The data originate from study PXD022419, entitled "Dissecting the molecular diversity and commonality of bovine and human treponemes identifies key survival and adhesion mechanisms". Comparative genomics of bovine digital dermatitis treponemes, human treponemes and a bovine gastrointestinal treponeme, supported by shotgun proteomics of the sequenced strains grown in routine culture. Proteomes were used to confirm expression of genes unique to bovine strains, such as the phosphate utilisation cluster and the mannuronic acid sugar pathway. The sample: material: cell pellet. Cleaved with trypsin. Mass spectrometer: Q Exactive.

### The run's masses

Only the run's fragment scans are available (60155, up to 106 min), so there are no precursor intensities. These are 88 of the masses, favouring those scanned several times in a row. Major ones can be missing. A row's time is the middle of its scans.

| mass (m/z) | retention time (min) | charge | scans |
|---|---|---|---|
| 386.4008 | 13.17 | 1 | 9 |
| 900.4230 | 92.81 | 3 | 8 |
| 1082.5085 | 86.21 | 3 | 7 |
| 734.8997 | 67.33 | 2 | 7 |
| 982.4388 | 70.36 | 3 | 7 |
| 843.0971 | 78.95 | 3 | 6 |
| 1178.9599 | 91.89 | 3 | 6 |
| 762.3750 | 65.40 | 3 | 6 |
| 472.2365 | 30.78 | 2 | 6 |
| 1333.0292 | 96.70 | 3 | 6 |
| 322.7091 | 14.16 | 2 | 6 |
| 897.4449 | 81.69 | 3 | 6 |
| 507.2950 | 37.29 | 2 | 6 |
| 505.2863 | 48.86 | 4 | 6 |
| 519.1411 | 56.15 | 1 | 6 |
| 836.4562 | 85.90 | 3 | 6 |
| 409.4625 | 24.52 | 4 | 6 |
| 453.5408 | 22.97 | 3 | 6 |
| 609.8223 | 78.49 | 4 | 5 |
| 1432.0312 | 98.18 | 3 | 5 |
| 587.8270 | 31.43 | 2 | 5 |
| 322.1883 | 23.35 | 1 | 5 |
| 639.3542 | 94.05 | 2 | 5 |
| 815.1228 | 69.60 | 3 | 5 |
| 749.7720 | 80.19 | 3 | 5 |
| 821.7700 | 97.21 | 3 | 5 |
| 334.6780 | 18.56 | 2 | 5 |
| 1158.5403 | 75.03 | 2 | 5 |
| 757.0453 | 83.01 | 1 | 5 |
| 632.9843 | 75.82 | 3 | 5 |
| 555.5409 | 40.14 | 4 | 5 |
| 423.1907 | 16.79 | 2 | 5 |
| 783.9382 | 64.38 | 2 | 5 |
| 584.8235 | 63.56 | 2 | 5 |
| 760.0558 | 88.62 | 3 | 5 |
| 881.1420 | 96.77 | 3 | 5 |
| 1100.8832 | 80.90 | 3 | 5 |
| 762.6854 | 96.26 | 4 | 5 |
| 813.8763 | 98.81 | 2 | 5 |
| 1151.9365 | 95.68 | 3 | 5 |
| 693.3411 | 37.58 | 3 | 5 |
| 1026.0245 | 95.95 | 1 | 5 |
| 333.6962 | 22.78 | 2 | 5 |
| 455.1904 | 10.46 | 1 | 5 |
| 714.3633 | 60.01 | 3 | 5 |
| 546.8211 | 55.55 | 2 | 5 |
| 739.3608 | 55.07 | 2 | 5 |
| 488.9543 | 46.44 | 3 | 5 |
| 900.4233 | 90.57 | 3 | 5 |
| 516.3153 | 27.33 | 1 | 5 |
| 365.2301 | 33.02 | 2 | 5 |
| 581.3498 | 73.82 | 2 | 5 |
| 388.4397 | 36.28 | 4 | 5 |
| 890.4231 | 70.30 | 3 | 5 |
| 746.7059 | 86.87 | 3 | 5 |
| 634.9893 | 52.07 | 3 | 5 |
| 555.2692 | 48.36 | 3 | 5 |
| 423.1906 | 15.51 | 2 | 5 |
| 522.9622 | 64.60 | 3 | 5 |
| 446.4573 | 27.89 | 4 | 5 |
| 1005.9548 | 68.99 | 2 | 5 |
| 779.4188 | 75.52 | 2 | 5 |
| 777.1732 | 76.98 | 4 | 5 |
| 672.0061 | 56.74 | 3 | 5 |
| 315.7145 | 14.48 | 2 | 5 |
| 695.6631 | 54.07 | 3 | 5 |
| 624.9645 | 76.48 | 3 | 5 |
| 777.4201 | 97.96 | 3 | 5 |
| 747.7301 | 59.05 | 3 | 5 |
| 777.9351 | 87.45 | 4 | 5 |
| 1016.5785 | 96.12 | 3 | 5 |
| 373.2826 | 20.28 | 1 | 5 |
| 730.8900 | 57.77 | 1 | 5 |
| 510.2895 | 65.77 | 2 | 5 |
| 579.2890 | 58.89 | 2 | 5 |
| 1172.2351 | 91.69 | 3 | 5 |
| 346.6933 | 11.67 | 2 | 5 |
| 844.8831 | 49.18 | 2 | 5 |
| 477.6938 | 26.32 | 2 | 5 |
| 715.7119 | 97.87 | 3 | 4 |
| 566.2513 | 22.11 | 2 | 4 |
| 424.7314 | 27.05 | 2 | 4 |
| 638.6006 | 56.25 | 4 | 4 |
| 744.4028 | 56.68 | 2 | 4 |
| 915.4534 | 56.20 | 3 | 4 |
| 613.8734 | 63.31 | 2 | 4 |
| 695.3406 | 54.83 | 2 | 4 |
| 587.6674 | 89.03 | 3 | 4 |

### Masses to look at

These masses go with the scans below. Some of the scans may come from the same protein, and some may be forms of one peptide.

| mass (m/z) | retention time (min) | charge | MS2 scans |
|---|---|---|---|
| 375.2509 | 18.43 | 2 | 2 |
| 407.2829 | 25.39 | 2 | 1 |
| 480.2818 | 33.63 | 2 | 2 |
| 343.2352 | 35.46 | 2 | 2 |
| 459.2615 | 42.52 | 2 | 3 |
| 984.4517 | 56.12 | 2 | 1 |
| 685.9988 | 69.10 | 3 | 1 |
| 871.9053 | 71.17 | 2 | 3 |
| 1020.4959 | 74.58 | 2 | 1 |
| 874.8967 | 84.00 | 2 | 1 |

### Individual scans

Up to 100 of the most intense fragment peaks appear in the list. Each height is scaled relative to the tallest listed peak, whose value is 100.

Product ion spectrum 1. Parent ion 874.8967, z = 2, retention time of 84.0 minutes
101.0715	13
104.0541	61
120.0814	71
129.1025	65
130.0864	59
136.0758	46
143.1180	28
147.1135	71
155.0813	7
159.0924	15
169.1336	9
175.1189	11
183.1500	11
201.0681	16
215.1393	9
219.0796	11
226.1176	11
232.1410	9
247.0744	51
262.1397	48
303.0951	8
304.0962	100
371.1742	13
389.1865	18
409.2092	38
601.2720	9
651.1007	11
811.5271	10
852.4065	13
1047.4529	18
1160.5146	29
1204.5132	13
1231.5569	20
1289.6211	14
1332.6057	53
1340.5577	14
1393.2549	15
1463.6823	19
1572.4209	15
Identified fragments: 147.1135 y1 | 262.1397 y2 | 409.2092 y3 | 1047.4529 y8 | 1160.5146 y9 | 1231.5569 y10 | 1332.6057 y11 | 247.0744 b2 | 304.0962 b3 | 1340.5577 b12 | 129.1025 y1-H2O | 130.0864 y1-NH3 | 219.0796 a2 | 215.1393 int(IT) | 101.0715 Imm-Q | 104.0541 Imm-M | 120.0814 Imm-F
Shortlist: {"MDGITALEQIMDFDK plus a sodium ion in place of a proton (+21.982 Da), site not determined": 0.90}

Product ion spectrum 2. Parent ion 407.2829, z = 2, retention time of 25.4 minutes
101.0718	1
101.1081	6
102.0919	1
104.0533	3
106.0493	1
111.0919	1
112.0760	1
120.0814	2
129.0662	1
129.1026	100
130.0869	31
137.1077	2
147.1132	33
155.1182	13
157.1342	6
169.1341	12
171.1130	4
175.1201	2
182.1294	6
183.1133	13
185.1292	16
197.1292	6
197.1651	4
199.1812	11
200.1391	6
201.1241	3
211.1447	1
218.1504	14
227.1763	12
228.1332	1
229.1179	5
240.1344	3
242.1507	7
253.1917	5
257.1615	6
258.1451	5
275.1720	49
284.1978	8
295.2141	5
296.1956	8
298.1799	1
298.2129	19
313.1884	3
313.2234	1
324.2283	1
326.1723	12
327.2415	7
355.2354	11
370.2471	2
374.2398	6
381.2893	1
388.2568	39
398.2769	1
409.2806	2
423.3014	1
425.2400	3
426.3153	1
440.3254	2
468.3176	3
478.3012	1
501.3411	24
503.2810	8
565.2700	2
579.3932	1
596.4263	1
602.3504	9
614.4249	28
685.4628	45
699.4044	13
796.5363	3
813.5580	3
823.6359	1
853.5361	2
Identified fragments: 147.1132 y1 | 218.1504 y2 | 275.1720 y3 | 388.2568 y4 | 501.3411 y5 | 614.4249 y6 | 685.4628 y7 | 200.1391 b2 | 313.2234 b3 | 129.1026 y1-H2O | 130.0869 y1-NH3 | 201.1241 y2-NH3 | 257.1615 y3-H2O | 258.1451 y3-NH3 | 370.2471 y4-H2O | 182.1294 b2-H2O | 183.1133 b2-NH3 | 295.2141 b3-H2O | 296.1956 b3-NH3 | 409.2806 b4-NH3 | 579.3932 b6-NH3 | 101.1081 a1 | 398.2769 parent-H2O++ | 813.5580 parent | 101.0718 int(GA-CO) | 129.0662 int(GA) | 157.1342 int(AL-CO) | 171.1130 int(LG) | 185.1292 int(AL) | 199.1812 int(LL-CO) | 227.1763 int(LL) | 242.1507 int(LGA) | 284.1978 int(LLG) | 298.2129 int(ALL) | 355.2354 int(LLGA)
Shortlist: {"KALLLGAK": 0.99}

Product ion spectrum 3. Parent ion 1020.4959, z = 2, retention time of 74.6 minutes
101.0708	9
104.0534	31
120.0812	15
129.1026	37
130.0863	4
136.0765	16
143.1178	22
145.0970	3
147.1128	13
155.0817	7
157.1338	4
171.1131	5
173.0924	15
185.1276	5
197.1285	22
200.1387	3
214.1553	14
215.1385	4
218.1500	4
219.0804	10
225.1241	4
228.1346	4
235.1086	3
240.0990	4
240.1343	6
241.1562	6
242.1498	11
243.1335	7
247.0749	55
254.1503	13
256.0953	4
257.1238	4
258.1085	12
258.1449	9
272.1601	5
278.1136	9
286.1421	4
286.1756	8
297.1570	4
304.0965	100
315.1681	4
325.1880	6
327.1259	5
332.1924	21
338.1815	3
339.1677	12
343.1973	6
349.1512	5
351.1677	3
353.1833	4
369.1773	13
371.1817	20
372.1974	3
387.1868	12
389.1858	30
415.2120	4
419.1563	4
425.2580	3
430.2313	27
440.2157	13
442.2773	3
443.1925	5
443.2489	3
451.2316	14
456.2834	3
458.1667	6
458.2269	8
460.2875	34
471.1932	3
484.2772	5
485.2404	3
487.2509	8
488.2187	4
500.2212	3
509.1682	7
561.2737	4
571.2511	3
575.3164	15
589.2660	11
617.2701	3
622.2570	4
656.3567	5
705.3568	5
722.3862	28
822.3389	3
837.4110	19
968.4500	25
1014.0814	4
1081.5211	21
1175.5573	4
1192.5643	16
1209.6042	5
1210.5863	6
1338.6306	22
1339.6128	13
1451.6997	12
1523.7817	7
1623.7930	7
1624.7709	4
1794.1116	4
Against scan 1, this peptide measures about 291.20 Da heavier. Shared peaks include scan 1's b2, b3 and y1. Shifted by that mass: scan 1's y8 to 1338.6306 (y11 here), y11 to 1623.7930 (y14 here).
Identified fragments: 147.1128 y1 | 218.1500 y2 | 332.1924 y3 | 460.2875 y4 | 575.3164 y5 | 722.3862 y6 | 837.4110 y7 | 968.4500 y8 | 1209.6042 y10 | 1338.6306 y11 | 1623.7930 y14 | 247.0749 b2 | 304.0965 b3 | 589.2660 b6 | 129.1026 y1-H2O | 130.0863 y1-NH3 | 200.1387 y2-H2O | 315.1681 y3-NH3 | 442.2773 y4-H2O | 705.3568 y6-NH3 | 1192.5643 y10-NH3 | 500.2212 b5-H2O | 571.2511 b6-H2O | 219.0804 a2 | 561.2737 a6 | 143.1178 int(GI-CO) | 145.0970 int(TA-CO) | 155.0817 int(TA-H2O) | 157.1338 int(AL-CO) | 171.1131 int(GI) | 173.0924 int(TA) | 185.1276 int(AL) | 197.1285 int(IT-H2O) | 214.1553 int(QI-CO) | 215.1385 int(IT) | 225.1241 int(LE-H2O) | 240.0990 int(EQ-H2O) | 242.1498 int(QI) | 243.1335 int(LE) | 254.1503 int(GIT-H2O) | 258.1085 int(EQ) | 272.1601 int(GIT) | 286.1421 int(DGI) | 286.1756 int(ITA) | 343.1973 int(GITA) | 387.1868 int(DGIT) | 484.2772 int(LEQI) | 488.2187 int(QIMD) | 509.1682 int(MDFD) | 101.0708 Imm-Q | 104.0534 Imm-M | 120.0812 Imm-F
Shortlist: {"MDGITALEQIMDFDKNAK": 0.99}

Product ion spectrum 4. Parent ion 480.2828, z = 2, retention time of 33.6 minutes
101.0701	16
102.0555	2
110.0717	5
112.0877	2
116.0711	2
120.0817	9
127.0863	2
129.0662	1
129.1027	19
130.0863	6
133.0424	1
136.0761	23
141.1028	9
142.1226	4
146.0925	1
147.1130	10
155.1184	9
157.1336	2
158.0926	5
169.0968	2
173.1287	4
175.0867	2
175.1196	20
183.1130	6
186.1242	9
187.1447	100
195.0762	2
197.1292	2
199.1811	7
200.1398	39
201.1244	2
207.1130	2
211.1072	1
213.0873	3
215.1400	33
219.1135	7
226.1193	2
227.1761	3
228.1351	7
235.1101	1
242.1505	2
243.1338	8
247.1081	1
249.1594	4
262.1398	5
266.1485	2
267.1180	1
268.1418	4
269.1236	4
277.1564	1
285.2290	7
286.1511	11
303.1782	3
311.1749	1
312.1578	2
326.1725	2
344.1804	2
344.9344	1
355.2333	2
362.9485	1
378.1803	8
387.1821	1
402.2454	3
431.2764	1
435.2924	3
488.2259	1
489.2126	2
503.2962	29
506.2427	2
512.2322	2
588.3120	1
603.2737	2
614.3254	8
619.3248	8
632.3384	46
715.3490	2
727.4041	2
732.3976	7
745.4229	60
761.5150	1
Identified fragments: 175.1196 y1 | 303.1782 y2 | 402.2454 y3 | 503.2962 y4 | 632.3384 y5 | 745.4229 y6 | 215.1400 b2 | 158.0926 y1-NH3 | 286.1511 y2-NH3 | 614.3254 y5-H2O | 197.1292 b2-H2O | 187.1447 a2 | 173.1287 int(TV-CO) | 183.1130 int(TV-H2O) | 199.1811 int(LI-CO) | 200.1398 int(VQ-CO) | 201.1244 int(TV) | 227.1761 int(LI) | 228.1351 int(VQ) | 243.1338 int(IE) | 326.1725 int(IET-H2O) | 344.1804 int(IET) | 101.0701 Imm-Q | 102.0555 Imm-E | 112.0877 Imm-R-NH3
Shortlist: {"TLIETVQR": 0.95}

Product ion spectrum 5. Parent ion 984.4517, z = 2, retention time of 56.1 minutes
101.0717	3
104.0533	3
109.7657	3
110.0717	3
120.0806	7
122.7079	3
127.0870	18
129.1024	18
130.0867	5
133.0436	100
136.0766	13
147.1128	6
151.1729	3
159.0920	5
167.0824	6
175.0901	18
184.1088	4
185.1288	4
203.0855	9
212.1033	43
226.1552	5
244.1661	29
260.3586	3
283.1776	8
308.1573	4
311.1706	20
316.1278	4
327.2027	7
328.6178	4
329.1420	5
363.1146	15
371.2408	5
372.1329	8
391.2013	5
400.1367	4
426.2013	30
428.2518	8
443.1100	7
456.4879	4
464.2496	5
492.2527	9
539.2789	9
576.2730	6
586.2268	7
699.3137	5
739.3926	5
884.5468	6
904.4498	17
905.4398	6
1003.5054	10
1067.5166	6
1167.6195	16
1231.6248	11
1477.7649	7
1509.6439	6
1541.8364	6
Identified fragments: 147.1128 y1 | 244.1661 y2 | 391.2013 y3 | 492.2527 y4 | 1067.5166 y9 | 203.0855 b2 | 363.1146 b3 | 129.1024 y1-H2O | 130.0867 y1-NH3 | 226.1552 y2-H2O | 327.2027 y3-CH4SO | 428.2518 y4-CH4SO | 904.4498 y8-CH4SO | 1231.6248 y11-CH4SO | 175.0901 a2 | 104.0533 Imm-M | 133.0436 Imm-C(cam)
Shortlist: {"AMC(cam)PNVDLVTM(ox)DITM(ox)PK": 0.90}

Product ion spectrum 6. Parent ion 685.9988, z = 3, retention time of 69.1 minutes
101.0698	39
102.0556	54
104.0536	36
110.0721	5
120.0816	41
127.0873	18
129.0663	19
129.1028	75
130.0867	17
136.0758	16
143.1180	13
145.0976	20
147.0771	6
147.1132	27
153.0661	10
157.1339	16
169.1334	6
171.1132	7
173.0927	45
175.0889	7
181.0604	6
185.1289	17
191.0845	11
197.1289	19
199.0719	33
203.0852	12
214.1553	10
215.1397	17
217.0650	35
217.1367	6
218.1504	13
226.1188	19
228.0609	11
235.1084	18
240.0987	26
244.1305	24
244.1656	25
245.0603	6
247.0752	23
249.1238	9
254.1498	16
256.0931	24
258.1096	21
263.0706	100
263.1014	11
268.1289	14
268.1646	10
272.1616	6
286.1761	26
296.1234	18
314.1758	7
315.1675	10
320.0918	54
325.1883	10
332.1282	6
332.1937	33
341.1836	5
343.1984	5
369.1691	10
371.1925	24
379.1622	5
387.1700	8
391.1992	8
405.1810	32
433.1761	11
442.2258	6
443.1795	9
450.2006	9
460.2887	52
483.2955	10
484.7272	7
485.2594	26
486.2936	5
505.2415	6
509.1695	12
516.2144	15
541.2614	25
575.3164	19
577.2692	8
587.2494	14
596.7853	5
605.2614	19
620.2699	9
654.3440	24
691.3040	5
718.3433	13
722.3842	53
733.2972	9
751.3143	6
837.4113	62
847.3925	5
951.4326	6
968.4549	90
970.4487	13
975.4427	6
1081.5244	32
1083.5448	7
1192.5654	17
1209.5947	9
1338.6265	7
Compared with scan 3, the neutral mass is about 16.00 Da heavier. The peaks in common include that scan's y3, y4, y5, y6, y7, y8, y10 and y11. Moved by the same mass: scan 3's b2 to 263.0706, b3 to 320.0918, b6 to 605.2614.
Identified fragments: 147.1132 y1 | 218.1504 y2 | 332.1937 y3 | 460.2887 y4 | 575.3164 y5 | 722.3842 y6 | 837.4113 y7 | 968.4549 y8 | 484.7272 y8++ | 1209.5947 y10 | 1338.6265 y11 | 263.0706 b2 | 320.0918 b3 | 433.1761 b4 | 605.2614 b6 | 718.3433 b7 | 847.3925 b8 | 975.4427 b9 | 129.1028 y1-H2O | 130.0867 y1-NH3 | 315.1675 y3-NH3 | 951.4326 y8-NH3 | 1192.5654 y10-NH3 | 596.7853 y10-NH3++ | 199.0719 b2-CH4SO | 245.0603 b2-H2O | 256.0931 b3-CH4SO | 516.2144 b5-H2O | 541.2614 b6-CH4SO | 587.2494 b6-H2O | 654.3440 b7-CH4SO | 405.1810 a4 | 577.2692 a6 | 143.1180 int(GI-CO) | 145.0976 int(TA-CO) | 157.1339 int(AL-CO) | 171.1132 int(GI) | 173.0927 int(TA) | 185.1289 int(AL) | 197.1289 int(IT-H2O) | 215.1397 int(IT) | 235.1084 int(DF-CO) | 240.0987 int(EQ-H2O) | 244.1305 int(DK) | 247.0752 int(MD) | 254.1498 int(GIT-H2O) | 258.1096 int(EQ) | 263.1014 int(DF) | 268.1646 int(ITA-H2O) | 272.1616 int(GIT) | 286.1761 int(ITA) | 343.1984 int(GITA) | 371.1925 int(LEQ) | 391.1992 int(FDK) | 505.2415 int(FDKN) | 509.1695 int(MDFD) | 101.0698 Imm-Q | 102.0556 Imm-E | 104.0536 Imm-M | 120.0816 Imm-F
Shortlist: {"M(ox)DGITALEQIMDFDKNAK": 0.99}

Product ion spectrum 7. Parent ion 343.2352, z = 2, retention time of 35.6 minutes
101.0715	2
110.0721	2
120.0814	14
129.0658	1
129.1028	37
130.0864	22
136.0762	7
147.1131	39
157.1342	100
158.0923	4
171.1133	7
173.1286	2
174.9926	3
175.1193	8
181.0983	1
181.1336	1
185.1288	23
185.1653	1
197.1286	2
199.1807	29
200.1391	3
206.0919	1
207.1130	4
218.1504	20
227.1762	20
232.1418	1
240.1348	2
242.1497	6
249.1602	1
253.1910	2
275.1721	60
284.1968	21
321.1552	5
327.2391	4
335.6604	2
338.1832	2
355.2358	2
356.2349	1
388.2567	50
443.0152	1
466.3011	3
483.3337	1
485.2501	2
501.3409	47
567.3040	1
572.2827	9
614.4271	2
Relative to scan 2, this peptide measures about 128.10 Da lighter. The peaks in common include that scan's y1, y2, y3, y4, y5 and y6. Shifted by that mass: scan 2's b3 to 185.1288 (b2 here).
Identified fragments: 147.1131 y1 | 218.1504 y2 | 275.1721 y3 | 388.2567 y4 | 501.3409 y5 | 614.4271 y6 | 185.1288 b2 | 129.1028 y1-H2O | 130.0864 y1-NH3 | 200.1391 y2-H2O | 157.1342 a2 | 101.0715 int(GA-CO) | 129.0658 int(GA) | 171.1133 int(LG) | 199.1807 int(LL-CO) | 227.1762 int(LL) | 242.1497 int(LGA) | 284.1968 int(LLG) | 355.2358 int(LLGA)
Shortlist: {"ALLLGAK": 0.95}

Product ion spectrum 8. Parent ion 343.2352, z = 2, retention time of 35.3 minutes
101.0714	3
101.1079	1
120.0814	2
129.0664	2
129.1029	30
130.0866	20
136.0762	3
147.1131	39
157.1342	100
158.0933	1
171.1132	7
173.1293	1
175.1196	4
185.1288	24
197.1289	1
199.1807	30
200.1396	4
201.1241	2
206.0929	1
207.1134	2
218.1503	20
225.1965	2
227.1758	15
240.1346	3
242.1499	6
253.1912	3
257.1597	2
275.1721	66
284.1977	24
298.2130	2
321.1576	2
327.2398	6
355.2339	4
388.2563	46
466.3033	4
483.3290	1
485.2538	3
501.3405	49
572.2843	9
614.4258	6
Same precursor as scan 7 and at about the same time. Shared peaks include scan 7's b2, y1, y2, y3, y4, y5 and y6.
Identified fragments: 147.1131 y1 | 218.1503 y2 | 275.1721 y3 | 388.2563 y4 | 501.3405 y5 | 614.4258 y6 | 185.1288 b2 | 298.2130 b3 | 129.1029 y1-H2O | 130.0866 y1-NH3 | 200.1396 y2-H2O | 201.1241 y2-NH3 | 257.1597 y3-H2O | 157.1342 a2 | 101.0714 int(GA-CO) | 129.0664 int(GA) | 171.1132 int(LG) | 199.1807 int(LL-CO) | 227.1758 int(LL) | 242.1499 int(LGA) | 284.1977 int(LLG) | 355.2339 int(LLGA) | 101.1079 Imm-K
Shortlist: {"ALLLGAK": 0.95}

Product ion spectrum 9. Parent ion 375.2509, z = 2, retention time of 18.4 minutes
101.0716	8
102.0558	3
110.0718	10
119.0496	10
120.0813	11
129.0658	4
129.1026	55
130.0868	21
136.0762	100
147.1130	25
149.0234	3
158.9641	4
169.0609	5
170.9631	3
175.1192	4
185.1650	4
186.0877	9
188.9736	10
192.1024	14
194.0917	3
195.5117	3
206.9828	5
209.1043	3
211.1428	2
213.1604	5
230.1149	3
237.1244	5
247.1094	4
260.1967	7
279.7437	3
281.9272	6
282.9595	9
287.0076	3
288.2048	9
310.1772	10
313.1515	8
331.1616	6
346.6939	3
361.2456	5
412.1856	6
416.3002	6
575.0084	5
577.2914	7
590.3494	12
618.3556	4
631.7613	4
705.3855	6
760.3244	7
Identified fragments: -
Shortlist: not identified

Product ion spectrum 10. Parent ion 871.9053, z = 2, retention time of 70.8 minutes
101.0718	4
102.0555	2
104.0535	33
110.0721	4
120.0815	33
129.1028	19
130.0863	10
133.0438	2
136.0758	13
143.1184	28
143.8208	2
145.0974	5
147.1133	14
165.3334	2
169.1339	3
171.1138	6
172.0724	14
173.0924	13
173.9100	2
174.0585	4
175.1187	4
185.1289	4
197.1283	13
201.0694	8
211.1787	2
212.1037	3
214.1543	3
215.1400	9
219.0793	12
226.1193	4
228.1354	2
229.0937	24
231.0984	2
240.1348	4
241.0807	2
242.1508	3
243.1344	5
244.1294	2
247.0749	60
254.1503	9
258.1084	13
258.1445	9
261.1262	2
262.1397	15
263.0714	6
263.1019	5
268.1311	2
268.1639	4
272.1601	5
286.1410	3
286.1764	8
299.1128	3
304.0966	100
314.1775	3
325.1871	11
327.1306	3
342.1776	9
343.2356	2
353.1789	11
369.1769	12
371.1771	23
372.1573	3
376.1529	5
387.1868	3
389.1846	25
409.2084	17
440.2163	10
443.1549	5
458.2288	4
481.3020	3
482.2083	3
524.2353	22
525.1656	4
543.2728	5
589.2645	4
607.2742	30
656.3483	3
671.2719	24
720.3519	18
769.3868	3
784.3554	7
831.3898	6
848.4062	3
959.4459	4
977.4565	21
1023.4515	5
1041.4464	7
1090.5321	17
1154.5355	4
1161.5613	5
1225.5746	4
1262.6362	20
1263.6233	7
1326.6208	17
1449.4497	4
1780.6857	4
Compared with scan 6, the neutral mass is about 313.18 Da lighter. Recurring here: that scan's y1. Moved by the same mass: scan 6's y5 to 262.1397 (y2 here), y6 to 409.2084 (y3 here), y7 to 524.2353 (y4 here).
Identified fragments: 147.1133 y1 | 262.1397 y2 | 409.2084 y3 | 524.2353 y4 | 671.2719 y5 | 784.3554 y6 | 1041.4464 y8 | 1154.5355 y9 | 1225.5746 y10 | 1326.6208 y11 | 720.3519 y12++ | 247.0749 b2 | 304.0966 b3 | 589.2645 b6 | 831.3898 b8 | 959.4459 b9 | 129.1028 y1-H2O | 130.0863 y1-NH3 | 244.1294 y2-H2O | 607.2742 y5-CH4SO | 977.4565 y8-CH4SO | 1023.4515 y8-H2O | 219.0793 a2 | 143.1184 int(GI-CO) | 145.0974 int(TA-CO) | 171.1138 int(GI) | 173.0924 int(TA) | 185.1289 int(AL) | 197.1283 int(IT-H2O) | 214.1543 int(QI-CO) | 215.1400 int(IT) | 242.1508 int(QI) | 243.1344 int(LE) | 254.1503 int(GIT-H2O) | 258.1084 int(EQ) | 261.1262 int(IM(ox)) | 263.0714 int(M(ox)D) | 263.1019 int(DF) | 268.1639 int(ITA-H2O) | 272.1601 int(GIT) | 286.1410 int(DGI) | 286.1764 int(ITA) | 376.1529 int(IM(ox)D) | 387.1868 int(DGIT) | 389.1846 int(QIM(ox)) | 525.1656 int(M(ox)DFD) | 101.0718 Imm-Q | 102.0555 Imm-E | 104.0535 Imm-M | 120.0815 Imm-F
Shortlist: {"MDGITALEQIM(ox)DFDK": 0.99}

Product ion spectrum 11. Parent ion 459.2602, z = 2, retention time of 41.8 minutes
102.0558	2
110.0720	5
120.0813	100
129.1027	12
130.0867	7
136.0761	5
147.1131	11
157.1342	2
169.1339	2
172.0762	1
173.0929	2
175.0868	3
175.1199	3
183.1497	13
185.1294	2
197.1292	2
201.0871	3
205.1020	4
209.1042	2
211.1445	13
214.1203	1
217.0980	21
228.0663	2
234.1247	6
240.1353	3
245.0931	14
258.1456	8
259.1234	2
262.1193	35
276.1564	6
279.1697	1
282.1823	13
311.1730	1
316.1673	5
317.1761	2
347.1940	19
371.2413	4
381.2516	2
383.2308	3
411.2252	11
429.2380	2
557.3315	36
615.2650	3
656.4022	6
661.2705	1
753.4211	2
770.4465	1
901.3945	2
Identified fragments: 147.1131 y1 | 276.1564 y2 | 347.1940 y3 | 557.3315 y5 | 279.1697 y5++ | 656.4022 y6 | 770.4465 y7 | 262.1193 b2 | 129.1027 y1-H2O | 130.0867 y1-NH3 | 258.1456 y2-H2O | 753.4211 y7-NH3 | 245.0931 b2-NH3 | 234.1247 a2 | 157.1342 int(LA-CO) | 169.1339 int(VP-CO) | 173.0929 int(AE-CO) | 183.1497 int(PL-CO) | 185.1294 int(LA) | 197.1292 int(VP) | 201.0871 int(AE) | 211.1445 int(PL) | 214.1203 int(NV) | 282.1823 int(PLA) | 311.1730 int(NVP) | 381.2516 int(VPLA) | 411.2252 int(PLAE) | 102.0558 Imm-E | 120.0813 Imm-F
Shortlist: {"FNVPLAEK": 0.99}

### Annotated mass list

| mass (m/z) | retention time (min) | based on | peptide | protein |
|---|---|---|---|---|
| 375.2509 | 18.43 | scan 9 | not assigned | - |
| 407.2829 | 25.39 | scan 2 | KALLLGAK | cheY |
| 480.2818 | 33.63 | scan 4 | TLIETVQR | murB |
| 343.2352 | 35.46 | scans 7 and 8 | ALLLGAK | cheY |
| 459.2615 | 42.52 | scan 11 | FNVPLAEK | murB |
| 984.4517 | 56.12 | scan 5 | AMC(cam)PNVDLVTM(ox)DITM(ox)PK | cheY |
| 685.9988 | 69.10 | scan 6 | M(ox)DGITALEQIMDFDKNAK | cheY |
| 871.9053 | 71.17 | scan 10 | MDGITALEQIM(ox)DFDK | cheY |
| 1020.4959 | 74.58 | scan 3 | MDGITALEQIMDFDKNAK | cheY |
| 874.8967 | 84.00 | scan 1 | MDGITALEQIMDFDK + a sodium ion in place of a proton (+21.982 Da) (site open) | cheY |

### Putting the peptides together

- Scans 1, 2, 3, 5, 6, 7, 8 and 10: 5 peptides of Chemotaxis protein CheY (cheY, A0A0B7GSC5, Treponema phagedenis). These scans cover residues 67-101 and 116-123 of its 145 residues.
- Scans 4 and 11: 2 peptides of UDP-N-acetylenolpyruvoylglucosamine reductase (murB, A0A0B7GRS9, Treponema phagedenis). These scans cover residues 19-26 and 292-299 of its 320 residues.